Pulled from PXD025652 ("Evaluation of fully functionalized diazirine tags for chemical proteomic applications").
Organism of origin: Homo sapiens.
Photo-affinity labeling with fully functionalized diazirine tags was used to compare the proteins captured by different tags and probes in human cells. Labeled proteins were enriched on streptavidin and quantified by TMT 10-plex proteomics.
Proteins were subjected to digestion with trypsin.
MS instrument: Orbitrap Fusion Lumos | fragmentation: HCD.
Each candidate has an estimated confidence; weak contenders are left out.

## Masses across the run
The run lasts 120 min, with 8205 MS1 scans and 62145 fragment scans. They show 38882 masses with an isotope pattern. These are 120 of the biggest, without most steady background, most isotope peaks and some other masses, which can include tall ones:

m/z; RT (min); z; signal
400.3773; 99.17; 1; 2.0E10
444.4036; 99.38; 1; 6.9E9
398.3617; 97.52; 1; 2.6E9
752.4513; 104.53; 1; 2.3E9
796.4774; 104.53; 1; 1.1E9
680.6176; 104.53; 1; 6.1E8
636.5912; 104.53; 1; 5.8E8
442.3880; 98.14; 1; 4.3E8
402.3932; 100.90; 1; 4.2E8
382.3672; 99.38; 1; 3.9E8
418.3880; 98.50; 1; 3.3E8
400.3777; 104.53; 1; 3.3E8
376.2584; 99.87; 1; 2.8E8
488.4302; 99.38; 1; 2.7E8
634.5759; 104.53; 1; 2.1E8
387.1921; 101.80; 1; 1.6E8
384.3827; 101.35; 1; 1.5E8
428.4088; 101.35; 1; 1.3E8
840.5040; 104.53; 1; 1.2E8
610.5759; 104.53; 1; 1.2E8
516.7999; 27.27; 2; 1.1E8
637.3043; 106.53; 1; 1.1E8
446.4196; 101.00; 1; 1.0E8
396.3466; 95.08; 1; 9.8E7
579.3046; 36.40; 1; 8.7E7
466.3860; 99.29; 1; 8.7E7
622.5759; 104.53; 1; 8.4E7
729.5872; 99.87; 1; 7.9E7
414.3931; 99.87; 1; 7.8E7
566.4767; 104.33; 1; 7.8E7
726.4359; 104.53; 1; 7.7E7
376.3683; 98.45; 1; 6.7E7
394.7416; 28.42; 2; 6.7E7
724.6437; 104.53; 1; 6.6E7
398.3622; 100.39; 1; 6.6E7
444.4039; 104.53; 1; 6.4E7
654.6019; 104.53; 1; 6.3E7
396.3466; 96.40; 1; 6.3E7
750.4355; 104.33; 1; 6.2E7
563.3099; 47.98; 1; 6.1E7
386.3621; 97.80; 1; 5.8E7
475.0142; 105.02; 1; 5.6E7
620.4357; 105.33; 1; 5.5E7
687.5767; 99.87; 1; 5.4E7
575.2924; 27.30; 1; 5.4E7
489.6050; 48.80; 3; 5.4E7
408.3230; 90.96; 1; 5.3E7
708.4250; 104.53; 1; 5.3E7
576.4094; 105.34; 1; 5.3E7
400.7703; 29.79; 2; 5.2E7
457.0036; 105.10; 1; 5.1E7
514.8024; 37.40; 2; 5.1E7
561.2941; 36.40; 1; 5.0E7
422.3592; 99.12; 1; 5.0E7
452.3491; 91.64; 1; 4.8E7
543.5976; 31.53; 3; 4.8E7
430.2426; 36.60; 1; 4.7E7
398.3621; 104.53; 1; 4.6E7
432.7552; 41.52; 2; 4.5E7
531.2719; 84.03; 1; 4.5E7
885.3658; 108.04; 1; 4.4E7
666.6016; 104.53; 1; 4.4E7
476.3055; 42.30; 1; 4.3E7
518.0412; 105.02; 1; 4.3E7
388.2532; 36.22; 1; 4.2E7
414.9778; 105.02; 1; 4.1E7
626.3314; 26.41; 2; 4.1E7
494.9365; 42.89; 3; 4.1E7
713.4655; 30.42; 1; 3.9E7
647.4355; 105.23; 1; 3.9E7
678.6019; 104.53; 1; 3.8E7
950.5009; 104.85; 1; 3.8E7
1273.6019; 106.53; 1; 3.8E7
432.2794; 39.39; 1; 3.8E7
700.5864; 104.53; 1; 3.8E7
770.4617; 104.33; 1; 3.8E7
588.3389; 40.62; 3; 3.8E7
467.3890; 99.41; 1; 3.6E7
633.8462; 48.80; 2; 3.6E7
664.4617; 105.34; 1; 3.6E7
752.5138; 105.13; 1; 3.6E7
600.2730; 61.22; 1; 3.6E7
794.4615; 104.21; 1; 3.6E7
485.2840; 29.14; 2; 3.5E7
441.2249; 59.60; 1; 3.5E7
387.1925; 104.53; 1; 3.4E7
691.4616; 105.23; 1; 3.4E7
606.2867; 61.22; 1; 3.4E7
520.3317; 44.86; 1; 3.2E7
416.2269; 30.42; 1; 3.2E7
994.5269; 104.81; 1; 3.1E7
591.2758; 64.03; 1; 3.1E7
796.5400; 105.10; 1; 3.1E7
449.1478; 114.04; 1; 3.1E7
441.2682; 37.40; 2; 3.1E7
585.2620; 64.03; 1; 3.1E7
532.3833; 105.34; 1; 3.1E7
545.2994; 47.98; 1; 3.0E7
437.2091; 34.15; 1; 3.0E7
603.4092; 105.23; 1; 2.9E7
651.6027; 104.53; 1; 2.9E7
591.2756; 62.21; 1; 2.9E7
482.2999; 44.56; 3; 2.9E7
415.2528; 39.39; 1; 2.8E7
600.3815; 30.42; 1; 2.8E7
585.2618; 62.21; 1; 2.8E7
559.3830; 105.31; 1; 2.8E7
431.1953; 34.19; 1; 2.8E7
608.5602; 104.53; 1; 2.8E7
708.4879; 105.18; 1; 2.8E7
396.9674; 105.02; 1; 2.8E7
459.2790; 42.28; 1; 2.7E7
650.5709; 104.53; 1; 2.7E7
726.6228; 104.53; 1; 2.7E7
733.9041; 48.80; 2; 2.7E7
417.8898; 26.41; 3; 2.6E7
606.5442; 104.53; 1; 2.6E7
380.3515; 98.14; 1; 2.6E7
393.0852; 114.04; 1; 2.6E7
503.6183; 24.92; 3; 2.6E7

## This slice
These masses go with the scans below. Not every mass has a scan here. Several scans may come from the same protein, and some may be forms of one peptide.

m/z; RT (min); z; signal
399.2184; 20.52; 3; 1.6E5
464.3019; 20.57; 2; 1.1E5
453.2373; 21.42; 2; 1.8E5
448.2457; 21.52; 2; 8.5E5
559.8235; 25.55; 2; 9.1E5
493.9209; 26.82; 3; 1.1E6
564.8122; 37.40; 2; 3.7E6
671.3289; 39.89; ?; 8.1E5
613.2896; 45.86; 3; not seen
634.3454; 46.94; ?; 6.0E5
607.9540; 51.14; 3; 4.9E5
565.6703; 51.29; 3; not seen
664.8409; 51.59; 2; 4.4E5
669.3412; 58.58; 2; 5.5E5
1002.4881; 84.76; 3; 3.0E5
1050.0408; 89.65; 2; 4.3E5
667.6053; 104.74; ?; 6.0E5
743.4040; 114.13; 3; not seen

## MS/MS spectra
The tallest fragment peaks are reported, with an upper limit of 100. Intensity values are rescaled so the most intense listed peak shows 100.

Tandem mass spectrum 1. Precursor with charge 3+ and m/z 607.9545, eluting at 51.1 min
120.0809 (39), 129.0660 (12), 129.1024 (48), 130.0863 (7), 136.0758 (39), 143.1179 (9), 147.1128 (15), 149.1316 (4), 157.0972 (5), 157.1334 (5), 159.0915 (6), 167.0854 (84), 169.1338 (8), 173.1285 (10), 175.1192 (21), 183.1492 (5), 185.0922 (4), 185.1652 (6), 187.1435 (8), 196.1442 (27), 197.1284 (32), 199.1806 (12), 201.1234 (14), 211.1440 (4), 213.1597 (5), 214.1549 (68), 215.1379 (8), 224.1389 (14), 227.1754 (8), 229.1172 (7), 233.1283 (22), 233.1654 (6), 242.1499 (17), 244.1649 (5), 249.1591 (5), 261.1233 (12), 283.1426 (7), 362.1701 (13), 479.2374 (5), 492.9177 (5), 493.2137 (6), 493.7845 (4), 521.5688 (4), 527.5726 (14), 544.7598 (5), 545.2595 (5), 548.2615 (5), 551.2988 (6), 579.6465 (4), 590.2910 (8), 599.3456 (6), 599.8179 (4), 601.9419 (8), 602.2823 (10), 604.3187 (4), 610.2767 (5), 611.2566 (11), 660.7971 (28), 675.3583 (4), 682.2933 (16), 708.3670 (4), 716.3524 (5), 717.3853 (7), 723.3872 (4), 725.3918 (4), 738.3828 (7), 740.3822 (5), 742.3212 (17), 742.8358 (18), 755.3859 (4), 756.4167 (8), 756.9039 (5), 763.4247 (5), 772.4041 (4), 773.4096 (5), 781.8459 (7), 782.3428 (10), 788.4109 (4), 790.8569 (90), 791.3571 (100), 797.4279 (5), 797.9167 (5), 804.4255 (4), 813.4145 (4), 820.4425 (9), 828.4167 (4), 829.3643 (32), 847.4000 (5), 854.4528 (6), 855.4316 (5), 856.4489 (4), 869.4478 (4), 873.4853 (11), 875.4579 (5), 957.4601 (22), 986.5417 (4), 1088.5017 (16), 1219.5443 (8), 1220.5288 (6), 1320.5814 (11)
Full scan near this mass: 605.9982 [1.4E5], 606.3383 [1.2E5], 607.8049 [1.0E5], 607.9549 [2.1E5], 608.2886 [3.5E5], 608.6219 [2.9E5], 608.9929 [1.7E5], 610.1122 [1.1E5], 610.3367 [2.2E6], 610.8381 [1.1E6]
Rank 1: QIPYTMMKFAC[Carbamidomethyl]FER (firm, 99%)
From: Solute carrier family 25 member 3 (SLC25A3, Q00325)
Annotation: [(791.3571, "y12++ 13C"), (790.8569, "y12++"), (214.1549, "a2"), (136.0758, "Y immonium"), (120.0809, "F immonium"), (829.3643, "y6"), (660.7971, "y10++"), (957.4601, "y7"), (175.1192, "y1"), (242.1499, "b2"), (742.3212, "y11++"), (682.2933, "y5"), (1088.5017, "y8"), (224.1389, "b2-H2O"), (527.5726, "y12+++"), (362.1701, "internal-PYT"), (1320.5814, "y10"), (611.2566, "y4"), (782.3428, "y12-NH3++"), (602.2823, "p-NH3+++"), (1219.5443, "y9"), (601.9419, "p-H2O+++"), (781.8459, "y12-H2O++"), (493.2137, "internal-PYTM"), (610.2767, "y9++"), (545.2595, "y8++ 13C"), (479.2374, "y7++"), (716.3524, "b6-H2O"), (544.7598, "y8++"), (847.4000, "y13++")]

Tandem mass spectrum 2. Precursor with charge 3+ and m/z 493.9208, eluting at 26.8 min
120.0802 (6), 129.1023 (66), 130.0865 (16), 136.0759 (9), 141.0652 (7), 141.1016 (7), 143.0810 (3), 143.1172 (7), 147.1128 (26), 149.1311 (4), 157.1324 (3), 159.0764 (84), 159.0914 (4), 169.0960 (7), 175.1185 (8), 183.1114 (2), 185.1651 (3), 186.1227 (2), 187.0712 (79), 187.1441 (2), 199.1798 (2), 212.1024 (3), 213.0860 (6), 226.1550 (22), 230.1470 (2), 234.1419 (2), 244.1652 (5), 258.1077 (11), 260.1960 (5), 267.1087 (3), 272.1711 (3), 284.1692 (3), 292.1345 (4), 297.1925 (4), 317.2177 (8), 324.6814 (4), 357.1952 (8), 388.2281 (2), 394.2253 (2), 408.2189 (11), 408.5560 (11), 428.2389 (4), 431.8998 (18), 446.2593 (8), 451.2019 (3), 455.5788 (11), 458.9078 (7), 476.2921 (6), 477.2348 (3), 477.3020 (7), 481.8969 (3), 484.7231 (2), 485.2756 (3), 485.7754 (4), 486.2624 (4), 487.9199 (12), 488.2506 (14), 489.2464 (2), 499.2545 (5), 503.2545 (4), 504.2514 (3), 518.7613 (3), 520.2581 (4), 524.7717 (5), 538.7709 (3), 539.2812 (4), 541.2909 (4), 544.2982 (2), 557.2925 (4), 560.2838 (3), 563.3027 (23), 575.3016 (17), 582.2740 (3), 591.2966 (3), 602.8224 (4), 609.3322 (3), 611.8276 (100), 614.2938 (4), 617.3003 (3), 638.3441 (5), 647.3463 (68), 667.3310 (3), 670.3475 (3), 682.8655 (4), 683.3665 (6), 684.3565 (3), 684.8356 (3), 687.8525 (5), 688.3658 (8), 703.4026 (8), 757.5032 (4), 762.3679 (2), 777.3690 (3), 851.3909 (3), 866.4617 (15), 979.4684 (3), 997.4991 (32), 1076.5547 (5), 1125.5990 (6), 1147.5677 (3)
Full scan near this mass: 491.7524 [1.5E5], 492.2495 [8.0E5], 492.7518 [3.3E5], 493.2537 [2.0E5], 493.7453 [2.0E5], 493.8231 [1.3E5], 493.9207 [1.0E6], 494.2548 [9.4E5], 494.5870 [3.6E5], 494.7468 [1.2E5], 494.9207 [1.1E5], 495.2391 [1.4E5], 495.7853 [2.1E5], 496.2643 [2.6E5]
Rank 1: DAAPKMYKEEGLK (firm, 99%)
From: Solute carrier family 25 member 3 (SLC25A3, Q00325)
Annotation: [(611.8276, "y10++"), (159.0764, "a2"), (187.0712, "b2"), (647.3463, "y11++"), (129.1023, "y1-H2O"), (997.4991, "y8"), (147.1128, "y1"), (563.3027, "y9++"), (226.1550, "internal-PK"), (431.8998, "y11+++"), (575.3016, "y5"), (130.0865, "y1-NH3"), (866.4617, "y7"), (488.2506, "p-NH3+++"), (487.9199, "p-H2O+++"), (408.5560, "y10+++ 13C"), (455.5788, "y12+++"), (258.1077, "b3"), (408.2189, "y10+++"), (136.0759, "Y immonium"), (703.4026, "y6"), (357.1952, "internal-PKM"), (446.2593, "y4"), (317.2177, "y3"), (141.1016, "internal-AP-CO"), (169.0960, "internal-AP"), (1125.5990, "y9"), (683.3665, "y12++ 13C"), (499.2545, "y8++"), (260.1960, "y2"), (638.3441, "y11-H2O++"), (682.8655, "y12++"), (602.8224, "y10-H2O++"), (520.2581, "internal-PKMY"), (297.1925, "internal-APK"), (614.2938, "b6"), (557.2925, "y5-H2O"), (582.2740, "b10++"), (667.3310, "b12++"), (777.3690, "b7"), (143.0810, "internal-AA")]

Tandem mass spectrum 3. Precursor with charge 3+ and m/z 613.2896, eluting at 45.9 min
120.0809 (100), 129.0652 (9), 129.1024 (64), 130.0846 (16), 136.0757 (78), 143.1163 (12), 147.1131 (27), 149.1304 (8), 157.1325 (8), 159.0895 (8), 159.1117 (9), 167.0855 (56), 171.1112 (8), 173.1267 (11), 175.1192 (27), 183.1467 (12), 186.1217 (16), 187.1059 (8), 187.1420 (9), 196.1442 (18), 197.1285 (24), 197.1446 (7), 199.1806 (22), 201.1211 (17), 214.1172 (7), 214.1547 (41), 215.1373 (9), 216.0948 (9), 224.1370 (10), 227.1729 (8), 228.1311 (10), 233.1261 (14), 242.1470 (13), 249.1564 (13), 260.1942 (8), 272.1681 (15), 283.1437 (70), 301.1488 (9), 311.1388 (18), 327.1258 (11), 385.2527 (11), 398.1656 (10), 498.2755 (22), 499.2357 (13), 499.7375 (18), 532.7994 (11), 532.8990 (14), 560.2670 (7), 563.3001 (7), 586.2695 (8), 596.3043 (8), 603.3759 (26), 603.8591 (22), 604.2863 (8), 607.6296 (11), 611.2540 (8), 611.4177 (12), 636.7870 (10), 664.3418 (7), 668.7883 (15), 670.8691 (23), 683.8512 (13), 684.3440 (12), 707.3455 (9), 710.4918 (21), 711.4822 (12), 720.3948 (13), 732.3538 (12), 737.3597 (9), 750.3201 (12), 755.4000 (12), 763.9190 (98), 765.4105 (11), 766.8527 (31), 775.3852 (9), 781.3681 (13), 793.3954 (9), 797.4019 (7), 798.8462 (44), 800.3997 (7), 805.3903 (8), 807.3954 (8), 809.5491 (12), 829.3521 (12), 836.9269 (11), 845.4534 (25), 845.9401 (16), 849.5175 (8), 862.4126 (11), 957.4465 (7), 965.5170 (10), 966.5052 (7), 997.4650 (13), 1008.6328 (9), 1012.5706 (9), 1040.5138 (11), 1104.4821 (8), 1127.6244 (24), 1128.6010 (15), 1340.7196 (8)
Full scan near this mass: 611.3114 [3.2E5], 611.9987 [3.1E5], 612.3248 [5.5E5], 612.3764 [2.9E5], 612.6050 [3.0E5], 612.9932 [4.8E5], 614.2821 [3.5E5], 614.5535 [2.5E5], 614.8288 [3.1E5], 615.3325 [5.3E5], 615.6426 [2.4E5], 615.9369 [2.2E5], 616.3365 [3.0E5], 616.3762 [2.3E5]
Relative to scan 1, the neutral mass is about 16.01 Da heavier. The peaks in common include that scan's b2, y1, y4, y6 and y7. Moved by the same mass, divided by the ion's charge: that scan's y8 to 1104.4821, y10++ to 668.7883, y11++ to 750.3201, y12++ to 798.8462, y12+++ to 532.8990.
Rank 1: QIPYTMM[Oxidation]KFAC[Carbamidomethyl]FER (fair, 80%); else QIPYTM[Oxidation]MKFAC[Carbamidomethyl]FER (speculative, 10%)
The fragments leave the site open.
From: Solute carrier family 25 member 3 (SLC25A3, Q00325)
Annotation (top candidate): [(120.0809, "F immonium"), (136.0757, "Y immonium"), (798.8462, "y12++"), (214.1547, "a2"), (175.1192, "y1"), (668.7883, "y10++"), (532.8990, "y12+++"), (242.1470, "b2"), (750.3201, "y11++"), (829.3521, "y6"), (224.1370, "b2-H2O"), (636.7870, "y10-CH4SO++"), (1104.4821, "y8"), (611.2540, "y4"), (957.4465, "y7")]

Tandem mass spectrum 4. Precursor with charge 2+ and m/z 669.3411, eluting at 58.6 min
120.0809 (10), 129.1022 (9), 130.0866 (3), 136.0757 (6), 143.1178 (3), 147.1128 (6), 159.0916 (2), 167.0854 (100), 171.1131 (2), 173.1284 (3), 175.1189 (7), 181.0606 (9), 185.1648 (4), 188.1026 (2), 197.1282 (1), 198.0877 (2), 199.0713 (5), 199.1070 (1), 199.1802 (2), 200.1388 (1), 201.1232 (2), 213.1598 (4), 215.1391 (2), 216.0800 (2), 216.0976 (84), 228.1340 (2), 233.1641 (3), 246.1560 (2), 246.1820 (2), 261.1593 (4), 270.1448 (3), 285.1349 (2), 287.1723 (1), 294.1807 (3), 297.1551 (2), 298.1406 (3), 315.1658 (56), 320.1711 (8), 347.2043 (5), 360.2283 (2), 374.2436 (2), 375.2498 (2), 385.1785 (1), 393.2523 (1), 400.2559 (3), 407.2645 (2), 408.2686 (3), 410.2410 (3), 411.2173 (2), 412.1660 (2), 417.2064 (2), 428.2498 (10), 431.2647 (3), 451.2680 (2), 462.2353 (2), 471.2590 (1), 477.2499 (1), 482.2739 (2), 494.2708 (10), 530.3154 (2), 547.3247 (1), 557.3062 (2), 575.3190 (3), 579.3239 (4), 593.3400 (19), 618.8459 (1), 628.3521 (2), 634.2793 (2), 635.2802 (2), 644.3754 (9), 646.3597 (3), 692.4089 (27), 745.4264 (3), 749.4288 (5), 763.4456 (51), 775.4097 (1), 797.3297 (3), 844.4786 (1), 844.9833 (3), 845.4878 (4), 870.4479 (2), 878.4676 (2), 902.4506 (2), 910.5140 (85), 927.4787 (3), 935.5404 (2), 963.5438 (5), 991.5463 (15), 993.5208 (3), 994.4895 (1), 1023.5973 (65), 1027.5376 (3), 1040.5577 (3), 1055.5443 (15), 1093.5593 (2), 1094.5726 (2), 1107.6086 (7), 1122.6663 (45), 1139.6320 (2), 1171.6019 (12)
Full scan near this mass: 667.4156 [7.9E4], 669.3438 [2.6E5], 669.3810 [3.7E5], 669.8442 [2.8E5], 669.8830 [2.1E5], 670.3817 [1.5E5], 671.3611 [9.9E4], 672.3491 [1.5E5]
Rank 1: unknown
Several fragments fit a peptide of similar m/z: SQVLFAVVFTAR, charge 2, m/z 669.38; its peaks: y1 175.1189, b2 216.0976, y2 246.1560, b3 315.1658, y3 347.2043, b4 428.2498, y4 494.2708, b5 575.3190, y5 593.3400, b6 646.3597, y6 692.4089, b7 745.4264, y7 763.4456, y8 910.5140, y9 1023.5973, y10 1122.6663

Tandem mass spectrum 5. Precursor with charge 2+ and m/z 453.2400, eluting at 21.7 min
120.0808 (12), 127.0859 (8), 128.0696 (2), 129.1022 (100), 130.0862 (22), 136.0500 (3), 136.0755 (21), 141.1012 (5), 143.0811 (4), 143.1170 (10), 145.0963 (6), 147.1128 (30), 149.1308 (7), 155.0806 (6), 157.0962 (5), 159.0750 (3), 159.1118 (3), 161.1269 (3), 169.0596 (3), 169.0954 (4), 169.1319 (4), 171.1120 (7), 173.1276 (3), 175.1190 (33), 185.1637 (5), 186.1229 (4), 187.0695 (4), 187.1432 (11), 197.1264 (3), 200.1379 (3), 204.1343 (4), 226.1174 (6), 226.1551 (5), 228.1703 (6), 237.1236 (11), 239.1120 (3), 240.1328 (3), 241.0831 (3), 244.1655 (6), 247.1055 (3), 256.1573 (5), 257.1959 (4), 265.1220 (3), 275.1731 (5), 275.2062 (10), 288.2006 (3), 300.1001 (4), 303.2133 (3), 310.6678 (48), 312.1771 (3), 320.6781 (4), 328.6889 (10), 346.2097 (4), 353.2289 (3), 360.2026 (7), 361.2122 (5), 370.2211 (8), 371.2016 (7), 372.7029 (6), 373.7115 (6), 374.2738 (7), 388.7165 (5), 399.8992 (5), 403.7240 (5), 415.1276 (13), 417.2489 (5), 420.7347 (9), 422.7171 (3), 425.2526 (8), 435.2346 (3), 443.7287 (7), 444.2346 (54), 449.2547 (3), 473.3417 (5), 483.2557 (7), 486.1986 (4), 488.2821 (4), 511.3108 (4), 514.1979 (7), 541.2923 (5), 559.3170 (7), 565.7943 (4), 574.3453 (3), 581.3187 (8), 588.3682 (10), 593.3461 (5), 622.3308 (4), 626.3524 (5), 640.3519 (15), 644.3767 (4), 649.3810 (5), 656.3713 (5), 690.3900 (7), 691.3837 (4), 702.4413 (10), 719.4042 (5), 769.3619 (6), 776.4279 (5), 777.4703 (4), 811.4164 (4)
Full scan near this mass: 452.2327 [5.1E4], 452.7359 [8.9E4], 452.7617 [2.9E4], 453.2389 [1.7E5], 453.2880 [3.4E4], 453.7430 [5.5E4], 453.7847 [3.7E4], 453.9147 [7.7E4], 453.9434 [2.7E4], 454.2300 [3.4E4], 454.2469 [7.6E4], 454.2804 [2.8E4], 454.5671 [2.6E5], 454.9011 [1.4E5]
Rank 1: EGMDVVKK (firm, 99%)
From: Peptidyl-prolyl cis-trans isomerase F, mitochondrial (PPIF, P30405)
Annotation: [(129.1022, "y1-H2O"), (444.2346, "p-H2O++"), (147.1128, "y1"), (130.0862, "y1-NH3"), (415.1276, "b4-H2O"), (588.3682, "y5"), (275.2062, "y2"), (374.2738, "y3"), (360.2026, "y6++"), (514.1979, "b5-H2O"), (776.4279, "y7"), (473.3417, "y4"), (719.4042, "y6"), (388.7165, "y7++"), (300.1001, "b3-H2O"), (257.1959, "y2-H2O"), (187.0695, "b2"), (159.0750, "a2"), (169.0596, "b2-H2O")]

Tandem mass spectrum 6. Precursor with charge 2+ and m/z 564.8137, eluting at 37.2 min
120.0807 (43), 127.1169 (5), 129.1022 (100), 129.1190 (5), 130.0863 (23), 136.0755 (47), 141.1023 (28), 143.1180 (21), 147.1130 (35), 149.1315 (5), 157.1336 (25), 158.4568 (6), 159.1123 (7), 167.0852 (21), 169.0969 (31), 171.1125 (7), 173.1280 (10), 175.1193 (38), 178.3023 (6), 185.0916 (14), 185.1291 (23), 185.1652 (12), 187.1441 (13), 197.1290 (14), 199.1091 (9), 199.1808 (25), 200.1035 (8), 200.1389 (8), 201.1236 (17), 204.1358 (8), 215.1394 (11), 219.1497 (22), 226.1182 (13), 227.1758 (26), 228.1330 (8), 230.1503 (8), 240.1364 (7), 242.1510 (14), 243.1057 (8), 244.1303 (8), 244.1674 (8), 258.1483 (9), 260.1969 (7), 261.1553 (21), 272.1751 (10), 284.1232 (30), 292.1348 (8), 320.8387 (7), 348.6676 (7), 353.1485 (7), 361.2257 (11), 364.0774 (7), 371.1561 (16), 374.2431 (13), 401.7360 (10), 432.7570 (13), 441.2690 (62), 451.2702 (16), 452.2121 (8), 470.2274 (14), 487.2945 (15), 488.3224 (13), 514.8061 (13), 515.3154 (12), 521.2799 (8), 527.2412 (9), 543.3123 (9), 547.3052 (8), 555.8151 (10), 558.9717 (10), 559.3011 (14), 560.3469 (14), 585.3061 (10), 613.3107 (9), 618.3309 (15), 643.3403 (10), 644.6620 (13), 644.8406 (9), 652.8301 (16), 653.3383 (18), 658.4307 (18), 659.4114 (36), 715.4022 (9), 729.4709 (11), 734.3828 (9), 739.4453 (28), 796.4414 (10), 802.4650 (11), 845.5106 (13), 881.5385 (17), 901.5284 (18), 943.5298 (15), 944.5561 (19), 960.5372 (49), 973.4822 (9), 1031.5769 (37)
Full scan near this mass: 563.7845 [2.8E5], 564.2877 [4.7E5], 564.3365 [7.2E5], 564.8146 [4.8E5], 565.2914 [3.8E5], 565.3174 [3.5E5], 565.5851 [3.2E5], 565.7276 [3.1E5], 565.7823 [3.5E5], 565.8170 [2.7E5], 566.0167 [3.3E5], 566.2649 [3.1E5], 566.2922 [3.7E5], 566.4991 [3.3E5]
Rank 1: PADSVVSVLNK (firm, 99%)
From: Solute carrier family 25 member 3 (SLC25A3, Q00325)
Annotation: [(129.1022, "y1-H2O"), (960.5372, "y9"), (1031.5769, "y10"), (659.4114, "y6"), (147.1130, "y1"), (169.0969, "b2"), (284.1232, "b3"), (141.1023, "a2"), (130.0863, "y1-NH3"), (261.1553, "y2"), (371.1561, "b4"), (560.3469, "y5"), (470.2274, "b5"), (845.5106, "y8"), (374.2431, "y3"), (555.8151, "p-H2O++"), (543.3123, "y5-NH3"), (244.1303, "y2-NH3"), (452.2121, "b5-H2O"), (353.1485, "b4-H2O")]

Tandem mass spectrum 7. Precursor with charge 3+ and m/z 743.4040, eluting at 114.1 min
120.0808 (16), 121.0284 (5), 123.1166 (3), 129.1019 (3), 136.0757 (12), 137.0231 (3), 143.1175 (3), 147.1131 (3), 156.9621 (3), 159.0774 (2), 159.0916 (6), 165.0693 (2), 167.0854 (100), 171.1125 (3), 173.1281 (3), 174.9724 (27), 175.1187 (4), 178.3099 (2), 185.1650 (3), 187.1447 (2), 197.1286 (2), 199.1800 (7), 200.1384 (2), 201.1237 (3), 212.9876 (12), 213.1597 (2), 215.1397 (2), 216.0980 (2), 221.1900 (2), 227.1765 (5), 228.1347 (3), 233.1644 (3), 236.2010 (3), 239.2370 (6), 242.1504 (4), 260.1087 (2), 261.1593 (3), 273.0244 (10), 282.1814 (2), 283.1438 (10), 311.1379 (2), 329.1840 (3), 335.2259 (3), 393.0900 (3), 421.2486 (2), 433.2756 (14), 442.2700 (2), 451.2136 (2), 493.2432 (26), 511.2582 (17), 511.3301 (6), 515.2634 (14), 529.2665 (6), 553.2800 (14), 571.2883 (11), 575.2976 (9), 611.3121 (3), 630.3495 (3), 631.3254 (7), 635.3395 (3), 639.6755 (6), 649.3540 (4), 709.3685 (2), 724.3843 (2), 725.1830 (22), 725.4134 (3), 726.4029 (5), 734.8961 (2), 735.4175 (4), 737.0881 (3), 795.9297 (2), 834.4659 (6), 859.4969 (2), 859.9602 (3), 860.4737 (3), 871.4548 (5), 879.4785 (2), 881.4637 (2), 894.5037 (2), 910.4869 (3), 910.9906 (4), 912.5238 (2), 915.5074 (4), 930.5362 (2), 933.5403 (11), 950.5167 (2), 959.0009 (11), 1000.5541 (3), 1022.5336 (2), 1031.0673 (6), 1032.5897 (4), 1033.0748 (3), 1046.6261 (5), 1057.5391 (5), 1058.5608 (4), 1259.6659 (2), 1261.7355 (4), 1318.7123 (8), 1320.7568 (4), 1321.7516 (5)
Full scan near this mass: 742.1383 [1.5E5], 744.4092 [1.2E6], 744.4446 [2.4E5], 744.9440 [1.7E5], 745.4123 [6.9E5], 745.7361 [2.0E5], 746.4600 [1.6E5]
Rank 1: IIM[Oxidation]IGTLTALQWFIYDSVK (good, 90%)
From: Solute carrier family 25 member 3 (SLC25A3, Q00325)
Annotation: [(120.0808, "F immonium"), (136.0757, "Y immonium"), (199.1800, "a2"), (529.2665, "y8++"), (159.0916, "W immonium"), (871.4548, "y7"), (1057.5391, "y8"), (227.1765, "b2"), (147.1131, "y1"), (129.1019, "y1-H2O"), (611.3121, "y5"), (724.3843, "y6"), (930.5362, "b9"), (859.4969, "b8"), (912.5238, "b9-H2O")]

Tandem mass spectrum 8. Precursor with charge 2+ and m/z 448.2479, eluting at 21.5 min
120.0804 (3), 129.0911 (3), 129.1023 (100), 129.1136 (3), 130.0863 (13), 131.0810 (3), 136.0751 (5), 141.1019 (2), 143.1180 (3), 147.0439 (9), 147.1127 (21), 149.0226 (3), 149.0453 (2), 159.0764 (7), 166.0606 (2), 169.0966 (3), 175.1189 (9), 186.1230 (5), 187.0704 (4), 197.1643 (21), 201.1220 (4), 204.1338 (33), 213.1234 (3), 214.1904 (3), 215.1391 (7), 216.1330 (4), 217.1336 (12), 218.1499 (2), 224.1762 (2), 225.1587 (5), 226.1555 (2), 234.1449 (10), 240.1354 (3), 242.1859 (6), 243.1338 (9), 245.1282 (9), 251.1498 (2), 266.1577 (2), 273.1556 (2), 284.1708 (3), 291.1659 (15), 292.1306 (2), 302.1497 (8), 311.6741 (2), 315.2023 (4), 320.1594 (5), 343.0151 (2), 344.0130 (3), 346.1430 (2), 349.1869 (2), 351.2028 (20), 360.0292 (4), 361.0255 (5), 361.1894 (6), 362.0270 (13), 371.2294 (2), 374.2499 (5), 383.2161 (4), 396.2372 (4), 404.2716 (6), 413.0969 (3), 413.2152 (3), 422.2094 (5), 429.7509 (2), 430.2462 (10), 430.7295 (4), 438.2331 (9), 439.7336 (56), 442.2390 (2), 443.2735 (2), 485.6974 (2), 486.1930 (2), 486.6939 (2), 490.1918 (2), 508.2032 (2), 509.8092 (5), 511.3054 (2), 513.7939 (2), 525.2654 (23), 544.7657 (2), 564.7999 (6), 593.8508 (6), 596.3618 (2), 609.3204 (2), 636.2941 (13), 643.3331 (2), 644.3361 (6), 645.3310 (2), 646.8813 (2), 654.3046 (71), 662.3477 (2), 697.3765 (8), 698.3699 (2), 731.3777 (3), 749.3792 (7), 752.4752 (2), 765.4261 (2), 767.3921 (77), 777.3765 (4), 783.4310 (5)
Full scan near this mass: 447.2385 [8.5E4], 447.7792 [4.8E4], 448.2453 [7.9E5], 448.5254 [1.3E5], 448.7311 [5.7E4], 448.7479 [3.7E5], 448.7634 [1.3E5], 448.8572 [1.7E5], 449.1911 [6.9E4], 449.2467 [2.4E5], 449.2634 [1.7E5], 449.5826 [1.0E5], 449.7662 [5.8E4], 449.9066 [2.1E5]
Rank 1: KIESFGSK (firm, 99%)
From: Peptidyl-prolyl cis-trans isomerase F, mitochondrial (PPIF, P30405)
Annotation: [(129.1023, "y1-H2O"), (767.3921, "y7"), (654.3046, "y6"), (439.7336, "p-NH3++"), (525.2654, "y5"), (147.1127, "y1"), (291.1659, "y3"), (636.2941, "y6-H2O"), (130.0863, "y1-NH3"), (234.1449, "y2"), (438.2331, "y4"), (243.1338, "internal-IE"), (215.1391, "internal-IE-CO"), (749.3792, "b7"), (644.3361, "b6-H2O"), (242.1859, "b2"), (225.1587, "b2-NH3"), (216.1330, "y2-H2O"), (120.0804, "F immonium"), (731.3777, "b7-H2O"), (214.1904, "a2"), (371.2294, "b3"), (224.1762, "b2-H2O"), (662.3477, "b6"), (645.3310, "b6-NH3"), (273.1556, "y3-H2O"), (292.1306, "internal-SFG")]

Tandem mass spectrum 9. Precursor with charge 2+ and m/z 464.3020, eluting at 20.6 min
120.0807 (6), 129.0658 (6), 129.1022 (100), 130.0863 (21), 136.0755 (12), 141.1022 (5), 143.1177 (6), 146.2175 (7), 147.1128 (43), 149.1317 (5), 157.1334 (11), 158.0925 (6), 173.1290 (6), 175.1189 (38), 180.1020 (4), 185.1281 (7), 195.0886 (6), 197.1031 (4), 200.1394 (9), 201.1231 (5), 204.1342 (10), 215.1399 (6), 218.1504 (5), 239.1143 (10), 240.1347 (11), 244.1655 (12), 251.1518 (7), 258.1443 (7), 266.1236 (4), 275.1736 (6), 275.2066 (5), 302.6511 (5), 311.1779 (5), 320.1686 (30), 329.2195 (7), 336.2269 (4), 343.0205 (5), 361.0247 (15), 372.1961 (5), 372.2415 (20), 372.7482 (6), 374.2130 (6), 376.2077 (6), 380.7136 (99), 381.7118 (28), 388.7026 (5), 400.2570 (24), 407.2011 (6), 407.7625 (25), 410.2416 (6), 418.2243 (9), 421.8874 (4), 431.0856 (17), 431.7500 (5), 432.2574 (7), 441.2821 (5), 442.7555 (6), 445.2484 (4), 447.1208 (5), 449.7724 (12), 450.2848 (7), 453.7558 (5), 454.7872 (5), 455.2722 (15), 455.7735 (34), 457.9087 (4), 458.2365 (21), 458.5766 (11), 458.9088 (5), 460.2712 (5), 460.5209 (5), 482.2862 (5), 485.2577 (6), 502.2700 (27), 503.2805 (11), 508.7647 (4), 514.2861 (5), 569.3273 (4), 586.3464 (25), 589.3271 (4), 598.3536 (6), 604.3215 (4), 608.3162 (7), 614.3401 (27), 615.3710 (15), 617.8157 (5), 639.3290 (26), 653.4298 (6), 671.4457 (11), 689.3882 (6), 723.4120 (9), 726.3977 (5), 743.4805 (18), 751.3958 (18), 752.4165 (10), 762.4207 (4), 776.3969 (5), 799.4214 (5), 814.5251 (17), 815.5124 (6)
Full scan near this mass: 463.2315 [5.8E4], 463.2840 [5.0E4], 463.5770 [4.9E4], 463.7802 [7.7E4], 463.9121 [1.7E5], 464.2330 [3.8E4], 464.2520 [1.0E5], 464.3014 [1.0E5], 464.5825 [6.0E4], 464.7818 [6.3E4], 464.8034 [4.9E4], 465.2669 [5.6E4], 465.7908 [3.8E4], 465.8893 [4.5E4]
Rank 1: IAKQIVQK (firm, 98%)
From: Ubiquitin-conjugating enzyme E2 G2 (UBE2G2, P60604)
Annotation: [(129.1022, "y1-H2O"), (147.1128, "y1"), (407.7625, "y7++"), (130.0863, "y1-NH3"), (372.2415, "y6++"), (743.4805, "y6"), (814.5251, "y7"), (615.3710, "y5"), (244.1655, "y4++"), (157.1334, "a2"), (185.1281, "b2"), (258.1443, "y2-NH3"), (598.3536, "y5-NH3"), (275.1736, "y2"), (653.4298, "b6"), (441.2821, "b4")]
Probably co-isolated: RFGGPVHHQAQR, charge 3, m/z 463.91; its peaks: y1 175.1189, y3 374.2130, y4 502.2700, b6 614.3401, y5 639.3290, b7 751.3958

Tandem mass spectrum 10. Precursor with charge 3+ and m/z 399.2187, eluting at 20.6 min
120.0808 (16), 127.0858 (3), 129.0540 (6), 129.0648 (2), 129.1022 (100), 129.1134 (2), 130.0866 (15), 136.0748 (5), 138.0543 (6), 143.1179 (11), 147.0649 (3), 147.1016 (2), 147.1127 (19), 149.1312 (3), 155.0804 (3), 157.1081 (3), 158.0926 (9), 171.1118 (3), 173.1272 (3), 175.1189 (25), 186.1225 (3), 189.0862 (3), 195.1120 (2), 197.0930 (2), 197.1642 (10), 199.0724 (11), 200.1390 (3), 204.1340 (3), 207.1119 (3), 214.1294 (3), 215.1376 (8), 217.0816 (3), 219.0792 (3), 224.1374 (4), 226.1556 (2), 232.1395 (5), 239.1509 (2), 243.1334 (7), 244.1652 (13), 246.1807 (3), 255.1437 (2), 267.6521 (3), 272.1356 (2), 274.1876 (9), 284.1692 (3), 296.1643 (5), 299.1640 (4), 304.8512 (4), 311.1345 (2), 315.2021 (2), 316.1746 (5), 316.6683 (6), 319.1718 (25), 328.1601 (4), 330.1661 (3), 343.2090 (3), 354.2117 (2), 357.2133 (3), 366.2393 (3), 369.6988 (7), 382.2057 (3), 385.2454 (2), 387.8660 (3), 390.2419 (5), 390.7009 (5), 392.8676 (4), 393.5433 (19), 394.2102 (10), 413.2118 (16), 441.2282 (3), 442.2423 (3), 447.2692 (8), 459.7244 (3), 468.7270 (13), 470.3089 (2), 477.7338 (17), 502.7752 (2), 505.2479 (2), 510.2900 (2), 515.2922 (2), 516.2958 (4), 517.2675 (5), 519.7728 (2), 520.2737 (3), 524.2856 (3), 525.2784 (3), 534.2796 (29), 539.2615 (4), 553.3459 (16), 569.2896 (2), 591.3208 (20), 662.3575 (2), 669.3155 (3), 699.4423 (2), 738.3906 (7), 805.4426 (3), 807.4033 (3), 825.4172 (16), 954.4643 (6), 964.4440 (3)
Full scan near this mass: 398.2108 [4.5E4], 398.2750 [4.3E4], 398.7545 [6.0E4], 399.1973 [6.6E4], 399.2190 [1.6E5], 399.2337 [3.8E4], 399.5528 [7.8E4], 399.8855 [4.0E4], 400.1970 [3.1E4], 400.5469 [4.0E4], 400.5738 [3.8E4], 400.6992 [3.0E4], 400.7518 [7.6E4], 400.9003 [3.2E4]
Against scan 8, this peptide measures about 300.15 Da heavier. Recurring here: scan 8's b6. Shifted by that mass: scan 8's y1 to 447.2692 (y4 here), y3 to 591.3208 (y6 here), y4 to 738.3906 (y7 here), y5 to 825.4172 (y8 here), y6 to 954.4643 (y9 here).
Rank 1: KIESFGSKSGR (firm, 99%)
From: Peptidyl-prolyl cis-trans isomerase F, mitochondrial (PPIF, P30405)
Annotation: [(534.2796, "y10++"), (319.1718, "y3"), (175.1189, "y1"), (591.3208, "y6"), (393.5433, "p-NH3+++"), (477.7338, "y9++"), (413.2118, "y8++"), (825.4172, "y8"), (120.0808, "F immonium"), (468.7270, "y9-H2O++"), (158.0926, "y1-NH3"), (447.2692, "y4"), (369.6988, "y7++"), (738.3906, "y7"), (954.4643, "y9"), (517.2675, "y5-NH3"), (296.1643, "y6++"), (232.1395, "y2"), (224.1374, "y4++"), (516.2958, "y5-H2O"), (330.1661, "internal-IES"), (214.1294, "y2-H2O"), (807.4033, "y8-H2O"), (157.1081, "y1-H2O"), (267.6521, "y5++"), (441.2282, "b4-NH3"), (525.2784, "y10-H2O++"), (129.1134, "R immonium"), (662.3575, "b6")]

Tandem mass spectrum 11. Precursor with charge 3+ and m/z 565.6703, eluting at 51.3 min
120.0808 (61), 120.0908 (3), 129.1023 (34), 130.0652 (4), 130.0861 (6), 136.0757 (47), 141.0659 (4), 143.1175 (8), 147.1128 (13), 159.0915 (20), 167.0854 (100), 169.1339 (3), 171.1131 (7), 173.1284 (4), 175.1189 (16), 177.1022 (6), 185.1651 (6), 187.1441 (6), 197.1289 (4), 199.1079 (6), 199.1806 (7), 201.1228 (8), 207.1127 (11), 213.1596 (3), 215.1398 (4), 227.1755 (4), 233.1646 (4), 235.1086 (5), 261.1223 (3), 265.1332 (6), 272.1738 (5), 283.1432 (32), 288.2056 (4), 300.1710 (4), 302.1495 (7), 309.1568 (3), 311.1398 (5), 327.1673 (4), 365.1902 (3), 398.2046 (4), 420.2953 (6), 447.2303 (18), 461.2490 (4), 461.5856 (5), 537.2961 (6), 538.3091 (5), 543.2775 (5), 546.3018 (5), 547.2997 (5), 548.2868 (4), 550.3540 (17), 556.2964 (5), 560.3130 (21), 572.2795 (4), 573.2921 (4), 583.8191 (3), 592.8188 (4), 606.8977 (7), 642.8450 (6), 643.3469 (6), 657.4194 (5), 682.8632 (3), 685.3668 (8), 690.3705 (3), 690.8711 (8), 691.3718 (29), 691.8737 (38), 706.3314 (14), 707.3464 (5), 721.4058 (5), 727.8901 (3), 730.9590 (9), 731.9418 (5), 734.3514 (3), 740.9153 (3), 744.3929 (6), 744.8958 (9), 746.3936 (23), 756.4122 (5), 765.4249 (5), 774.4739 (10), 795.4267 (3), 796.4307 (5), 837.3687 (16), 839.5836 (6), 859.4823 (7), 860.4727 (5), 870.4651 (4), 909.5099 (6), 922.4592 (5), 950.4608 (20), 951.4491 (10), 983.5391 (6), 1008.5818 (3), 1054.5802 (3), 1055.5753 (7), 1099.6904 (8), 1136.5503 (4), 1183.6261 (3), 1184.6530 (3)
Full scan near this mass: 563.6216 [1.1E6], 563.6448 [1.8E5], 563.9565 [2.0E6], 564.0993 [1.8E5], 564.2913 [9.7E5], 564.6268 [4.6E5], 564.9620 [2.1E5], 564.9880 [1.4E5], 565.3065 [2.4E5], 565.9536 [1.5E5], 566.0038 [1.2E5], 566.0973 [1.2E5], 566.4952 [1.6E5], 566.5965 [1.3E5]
Rank 1: FSFTLPYPVKIKVR (firm, 99%)
From: Very-long-chain (3R)-3-hydroxyacyl-CoA dehydratase 3 (HACD3, Q9P035)
Annotation: [(120.0808, "F immonium"), (136.0757, "Y immonium"), (550.3540, "y9++"), (175.1189, "y1"), (207.1127, "a2"), (774.4739, "y13++"), (730.9590, "y12++"), (1099.6904, "y9"), (606.8977, "y10++"), (420.2953, "y7++"), (839.5836, "y7"), (657.4194, "y11++"), (235.1086, "b2")]

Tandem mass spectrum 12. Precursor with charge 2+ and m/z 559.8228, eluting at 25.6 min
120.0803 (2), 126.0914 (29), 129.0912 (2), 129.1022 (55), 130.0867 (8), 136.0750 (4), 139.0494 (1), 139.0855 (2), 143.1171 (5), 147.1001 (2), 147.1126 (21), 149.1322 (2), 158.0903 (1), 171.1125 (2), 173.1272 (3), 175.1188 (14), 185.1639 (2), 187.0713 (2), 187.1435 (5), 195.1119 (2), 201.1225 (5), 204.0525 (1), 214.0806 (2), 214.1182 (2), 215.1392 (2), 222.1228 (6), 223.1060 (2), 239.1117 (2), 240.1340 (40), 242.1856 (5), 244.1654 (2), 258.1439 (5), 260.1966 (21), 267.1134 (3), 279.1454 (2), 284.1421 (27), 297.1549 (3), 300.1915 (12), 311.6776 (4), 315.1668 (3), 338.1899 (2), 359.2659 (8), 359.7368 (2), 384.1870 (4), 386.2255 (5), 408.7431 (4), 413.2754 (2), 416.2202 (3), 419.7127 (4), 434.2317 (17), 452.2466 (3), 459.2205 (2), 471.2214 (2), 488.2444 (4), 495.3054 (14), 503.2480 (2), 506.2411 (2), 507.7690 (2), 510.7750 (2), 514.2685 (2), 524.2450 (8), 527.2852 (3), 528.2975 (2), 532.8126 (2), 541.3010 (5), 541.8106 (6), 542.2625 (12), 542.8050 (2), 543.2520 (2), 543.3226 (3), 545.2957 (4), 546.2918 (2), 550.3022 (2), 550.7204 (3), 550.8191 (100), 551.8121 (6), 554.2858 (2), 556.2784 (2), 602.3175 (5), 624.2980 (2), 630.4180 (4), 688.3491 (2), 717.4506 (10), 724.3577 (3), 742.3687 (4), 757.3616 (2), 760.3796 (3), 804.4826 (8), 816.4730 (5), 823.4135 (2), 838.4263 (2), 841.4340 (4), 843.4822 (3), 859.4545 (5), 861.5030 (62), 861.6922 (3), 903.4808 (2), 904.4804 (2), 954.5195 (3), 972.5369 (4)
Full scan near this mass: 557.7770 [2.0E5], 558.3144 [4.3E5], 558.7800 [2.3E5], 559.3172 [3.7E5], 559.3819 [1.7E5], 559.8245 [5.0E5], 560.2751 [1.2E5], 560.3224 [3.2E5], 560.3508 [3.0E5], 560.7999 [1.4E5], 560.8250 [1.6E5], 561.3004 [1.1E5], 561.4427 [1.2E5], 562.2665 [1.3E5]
Rank 1: EKGSSASLVLK (firm, 99%)
From: Solute carrier family 25 member 3 (SLC25A3, Q00325)
Annotation: [(550.8191, "p-H2O++"), (861.5030, "y9"), (129.1022, "y1-H2O"), (240.1340, "b2-H2O"), (147.1126, "y1"), (260.1966, "y2"), (495.3054, "y10++"), (542.2625, "b6-H2O"), (300.1915, "internal-SLV"), (717.4506, "y7"), (804.4826, "y8"), (359.2659, "y3"), (130.0867, "y1-NH3"), (242.1856, "y2-H2O"), (201.1225, "internal-SL"), (859.4545, "b9"), (258.1439, "b2"), (841.4340, "b9-H2O"), (630.4180, "y6"), (742.3687, "b8-H2O"), (384.1870, "b4-H2O"), (972.5369, "b10"), (315.1668, "b3"), (297.1549, "b3-H2O"), (173.1272, "internal-SL-CO"), (760.3796, "b8"), (954.5195, "b10-H2O"), (471.2214, "b5-H2O"), (413.2754, "internal-SLVL")]

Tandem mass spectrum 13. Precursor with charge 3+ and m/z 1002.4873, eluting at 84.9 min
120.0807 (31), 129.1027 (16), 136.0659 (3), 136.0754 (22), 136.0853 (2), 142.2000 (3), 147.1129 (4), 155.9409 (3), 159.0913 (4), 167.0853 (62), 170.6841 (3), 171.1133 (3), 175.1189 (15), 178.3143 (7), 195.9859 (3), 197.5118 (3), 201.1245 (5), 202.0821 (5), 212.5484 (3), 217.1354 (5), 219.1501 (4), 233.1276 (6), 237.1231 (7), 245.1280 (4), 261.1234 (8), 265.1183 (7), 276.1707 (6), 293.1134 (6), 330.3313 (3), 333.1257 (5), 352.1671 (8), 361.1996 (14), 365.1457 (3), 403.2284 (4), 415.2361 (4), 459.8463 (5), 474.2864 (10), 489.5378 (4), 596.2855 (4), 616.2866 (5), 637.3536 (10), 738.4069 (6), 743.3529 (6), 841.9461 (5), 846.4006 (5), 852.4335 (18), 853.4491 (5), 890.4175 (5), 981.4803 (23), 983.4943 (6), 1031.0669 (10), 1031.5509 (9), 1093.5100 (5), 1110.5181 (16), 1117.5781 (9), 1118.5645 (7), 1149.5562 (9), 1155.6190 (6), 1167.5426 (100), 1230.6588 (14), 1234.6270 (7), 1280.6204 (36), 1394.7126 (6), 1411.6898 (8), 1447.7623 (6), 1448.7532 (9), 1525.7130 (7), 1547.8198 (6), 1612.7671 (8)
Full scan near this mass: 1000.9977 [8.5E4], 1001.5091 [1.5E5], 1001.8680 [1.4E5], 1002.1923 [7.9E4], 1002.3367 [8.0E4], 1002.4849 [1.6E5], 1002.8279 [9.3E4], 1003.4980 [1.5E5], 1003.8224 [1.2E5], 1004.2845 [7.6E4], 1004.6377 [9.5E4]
Rank 1: FGFYEVFKVLYSNMLGEENTYLWR (firm, 99%)
From: Solute carrier family 25 member 3 (SLC25A3, Q00325)
Annotation: [(1167.5426, "y9"), (1280.6204, "y10"), (120.0807, "F immonium"), (981.4803, "y7"), (136.0754, "Y immonium"), (852.4335, "y6"), (1110.5181, "y8"), (175.1189, "y1"), (361.1996, "y2"), (1230.6588, "b10"), (474.2864, "y3"), (637.3536, "y4"), (1117.5781, "b9"), (1612.7671, "y13"), (1411.6898, "y11"), (352.1671, "b3"), (265.1183, "internal-TY"), (1525.7130, "y12"), (237.1231, "internal-TY-CO"), (743.3529, "b6"), (738.4069, "y5"), (293.1134, "internal-YE"), (276.1707, "internal-FK"), (890.4175, "b7"), (202.0821, "internal-SN"), (1093.5100, "y8-NH3"), (333.1257, "internal-SNM"), (159.0913, "W immonium"), (365.1457, "internal-YSN"), (171.1133, "internal-LG")]

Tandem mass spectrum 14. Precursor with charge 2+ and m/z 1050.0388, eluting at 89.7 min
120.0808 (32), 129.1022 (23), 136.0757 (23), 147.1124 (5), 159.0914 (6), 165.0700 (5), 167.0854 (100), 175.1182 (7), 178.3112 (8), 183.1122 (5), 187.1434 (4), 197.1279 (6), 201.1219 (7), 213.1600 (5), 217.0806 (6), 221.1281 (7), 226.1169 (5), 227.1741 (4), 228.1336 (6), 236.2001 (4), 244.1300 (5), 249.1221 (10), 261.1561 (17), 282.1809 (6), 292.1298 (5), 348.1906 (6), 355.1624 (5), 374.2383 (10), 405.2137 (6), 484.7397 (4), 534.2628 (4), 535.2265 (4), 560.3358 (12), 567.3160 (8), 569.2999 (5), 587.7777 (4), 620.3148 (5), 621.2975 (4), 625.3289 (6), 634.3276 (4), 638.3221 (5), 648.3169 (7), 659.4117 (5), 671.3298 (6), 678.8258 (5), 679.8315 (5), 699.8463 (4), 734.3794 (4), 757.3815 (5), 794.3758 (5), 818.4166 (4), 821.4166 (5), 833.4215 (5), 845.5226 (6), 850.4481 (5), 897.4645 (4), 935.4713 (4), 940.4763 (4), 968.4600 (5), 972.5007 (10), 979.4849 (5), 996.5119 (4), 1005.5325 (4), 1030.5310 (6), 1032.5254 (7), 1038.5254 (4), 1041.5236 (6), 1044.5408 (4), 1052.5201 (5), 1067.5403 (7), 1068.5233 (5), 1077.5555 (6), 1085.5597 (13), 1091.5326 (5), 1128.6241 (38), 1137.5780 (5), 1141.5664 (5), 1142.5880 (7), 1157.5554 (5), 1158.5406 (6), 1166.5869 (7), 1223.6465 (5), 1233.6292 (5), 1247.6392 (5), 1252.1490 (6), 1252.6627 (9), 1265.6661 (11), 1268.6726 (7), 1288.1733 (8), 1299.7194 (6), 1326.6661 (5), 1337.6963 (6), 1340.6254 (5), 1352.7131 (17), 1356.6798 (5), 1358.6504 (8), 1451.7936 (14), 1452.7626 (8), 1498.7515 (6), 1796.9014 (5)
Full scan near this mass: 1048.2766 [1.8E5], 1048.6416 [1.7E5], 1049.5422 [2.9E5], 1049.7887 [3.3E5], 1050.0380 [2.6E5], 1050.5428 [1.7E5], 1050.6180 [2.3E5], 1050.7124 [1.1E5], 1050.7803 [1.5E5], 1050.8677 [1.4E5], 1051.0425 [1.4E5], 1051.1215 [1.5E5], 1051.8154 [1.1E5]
Compared with scan 6, this peptide measures about 970.45 Da heavier. Shared peaks include that scan's y1, y2, y3, y5, y6 and y8.
Rank 1: GVFC[Carbamidomethyl]AIVSHPADSVVSVLNK (good, 90%)
From: Solute carrier family 25 member 3 (SLC25A3, Q00325)
Annotation: [(1128.6241, "y11"), (120.0808, "F immonium"), (129.1022, "a2"), (1352.7131, "y13"), (261.1561, "y2"), (1451.7936, "y14"), (560.3358, "y5"), (1265.6661, "y12"), (374.2383, "y3"), (648.3169, "b6"), (1041.5236, "p-NH3++"), (671.3298, "b13++"), (845.5226, "y8"), (1068.5233, "b10"), (659.4117, "y6"), (244.1300, "y2-NH3"), (147.1124, "y1"), (535.2265, "b5")]

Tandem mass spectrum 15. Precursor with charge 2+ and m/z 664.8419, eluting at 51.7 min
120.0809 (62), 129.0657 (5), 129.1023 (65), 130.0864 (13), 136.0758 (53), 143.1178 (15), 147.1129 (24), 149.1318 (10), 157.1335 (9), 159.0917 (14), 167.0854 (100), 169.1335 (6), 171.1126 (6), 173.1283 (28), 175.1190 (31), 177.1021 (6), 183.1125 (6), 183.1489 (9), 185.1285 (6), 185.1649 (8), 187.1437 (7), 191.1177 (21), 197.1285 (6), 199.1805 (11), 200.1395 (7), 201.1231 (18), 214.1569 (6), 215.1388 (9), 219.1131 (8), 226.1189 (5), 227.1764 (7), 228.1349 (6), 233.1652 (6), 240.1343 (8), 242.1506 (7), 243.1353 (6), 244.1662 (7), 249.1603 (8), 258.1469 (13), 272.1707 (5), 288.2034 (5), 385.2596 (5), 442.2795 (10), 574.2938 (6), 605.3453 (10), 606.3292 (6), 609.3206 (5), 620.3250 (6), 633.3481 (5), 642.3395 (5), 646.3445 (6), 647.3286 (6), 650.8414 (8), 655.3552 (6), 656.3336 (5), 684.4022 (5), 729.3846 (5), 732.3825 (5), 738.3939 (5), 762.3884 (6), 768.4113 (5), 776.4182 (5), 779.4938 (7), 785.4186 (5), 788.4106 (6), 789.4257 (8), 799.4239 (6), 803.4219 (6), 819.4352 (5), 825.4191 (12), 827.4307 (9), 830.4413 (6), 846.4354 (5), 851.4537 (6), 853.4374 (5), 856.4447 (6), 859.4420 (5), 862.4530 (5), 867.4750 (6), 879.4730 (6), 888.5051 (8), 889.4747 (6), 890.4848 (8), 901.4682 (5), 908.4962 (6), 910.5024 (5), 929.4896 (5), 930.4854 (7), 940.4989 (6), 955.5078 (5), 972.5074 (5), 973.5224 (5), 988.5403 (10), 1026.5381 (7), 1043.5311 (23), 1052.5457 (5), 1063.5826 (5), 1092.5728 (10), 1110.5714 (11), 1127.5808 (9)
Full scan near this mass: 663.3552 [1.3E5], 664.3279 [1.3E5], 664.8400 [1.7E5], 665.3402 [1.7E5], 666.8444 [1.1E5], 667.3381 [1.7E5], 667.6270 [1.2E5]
Rank 1: ERAFGYYGPLR (good, 95%)
From: Serine/arginine-rich splicing factor 3 (SRSF3, P84103)
Annotation: [(120.0809, "F immonium"), (136.0758, "Y immonium"), (175.1190, "y1"), (1043.5311, "y9"), (825.4191, "y7"), (605.3453, "y5"), (442.2795, "y4"), (768.4113, "y6"), (972.5074, "y8"), (288.2034, "y2"), (385.2596, "y3"), (656.3336, "p-NH3++")]

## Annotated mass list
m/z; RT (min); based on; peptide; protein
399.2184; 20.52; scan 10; KIESFGSKSGR; PPIF
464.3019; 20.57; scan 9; IAKQIVQK; UBE2G2
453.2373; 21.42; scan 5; EGMDVVKK; PPIF
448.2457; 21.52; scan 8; KIESFGSK; PPIF
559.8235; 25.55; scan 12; EKGSSASLVLK; SLC25A3
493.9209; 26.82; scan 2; DAAPKMYKEEGLK; SLC25A3
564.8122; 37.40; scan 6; PADSVVSVLNK; SLC25A3
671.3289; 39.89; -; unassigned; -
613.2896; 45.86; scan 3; QIPYTMM[Oxidation]KFAC[Carbamidomethyl]FER (site uncertain); SLC25A3
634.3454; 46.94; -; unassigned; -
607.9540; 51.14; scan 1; QIPYTMMKFAC[Carbamidomethyl]FER; SLC25A3
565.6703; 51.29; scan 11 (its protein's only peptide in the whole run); FSFTLPYPVKIKVR; HACD3 (rests on one peptide)
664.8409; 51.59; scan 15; ERAFGYYGPLR; SRSF3
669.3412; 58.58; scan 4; unassigned; -
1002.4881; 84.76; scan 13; FGFYEVFKVLYSNMLGEENTYLWR; SLC25A3
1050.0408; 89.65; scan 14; GVFC[Carbamidomethyl]AIVSHPADSVVSVLNK; SLC25A3
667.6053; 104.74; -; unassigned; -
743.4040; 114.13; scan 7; IIM[Oxidation]IGTLTALQWFIYDSVK; SLC25A3

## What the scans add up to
- Scans 1, 2, 3, 6, 7, 12, 13 and 14: 7 peptides of Solute carrier family 25 member 3 (SLC25A3, Q00325). These scans cover residues 138-161, 202-214, 227-240, 274-304 and 319-337 of its 362 residues.
- Scans 5, 8 and 10: 3 peptides of Peptidyl-prolyl cis-trans isomerase F, mitochondrial (PPIF, P30405). These scans cover residues 176-193 of its 207 residues.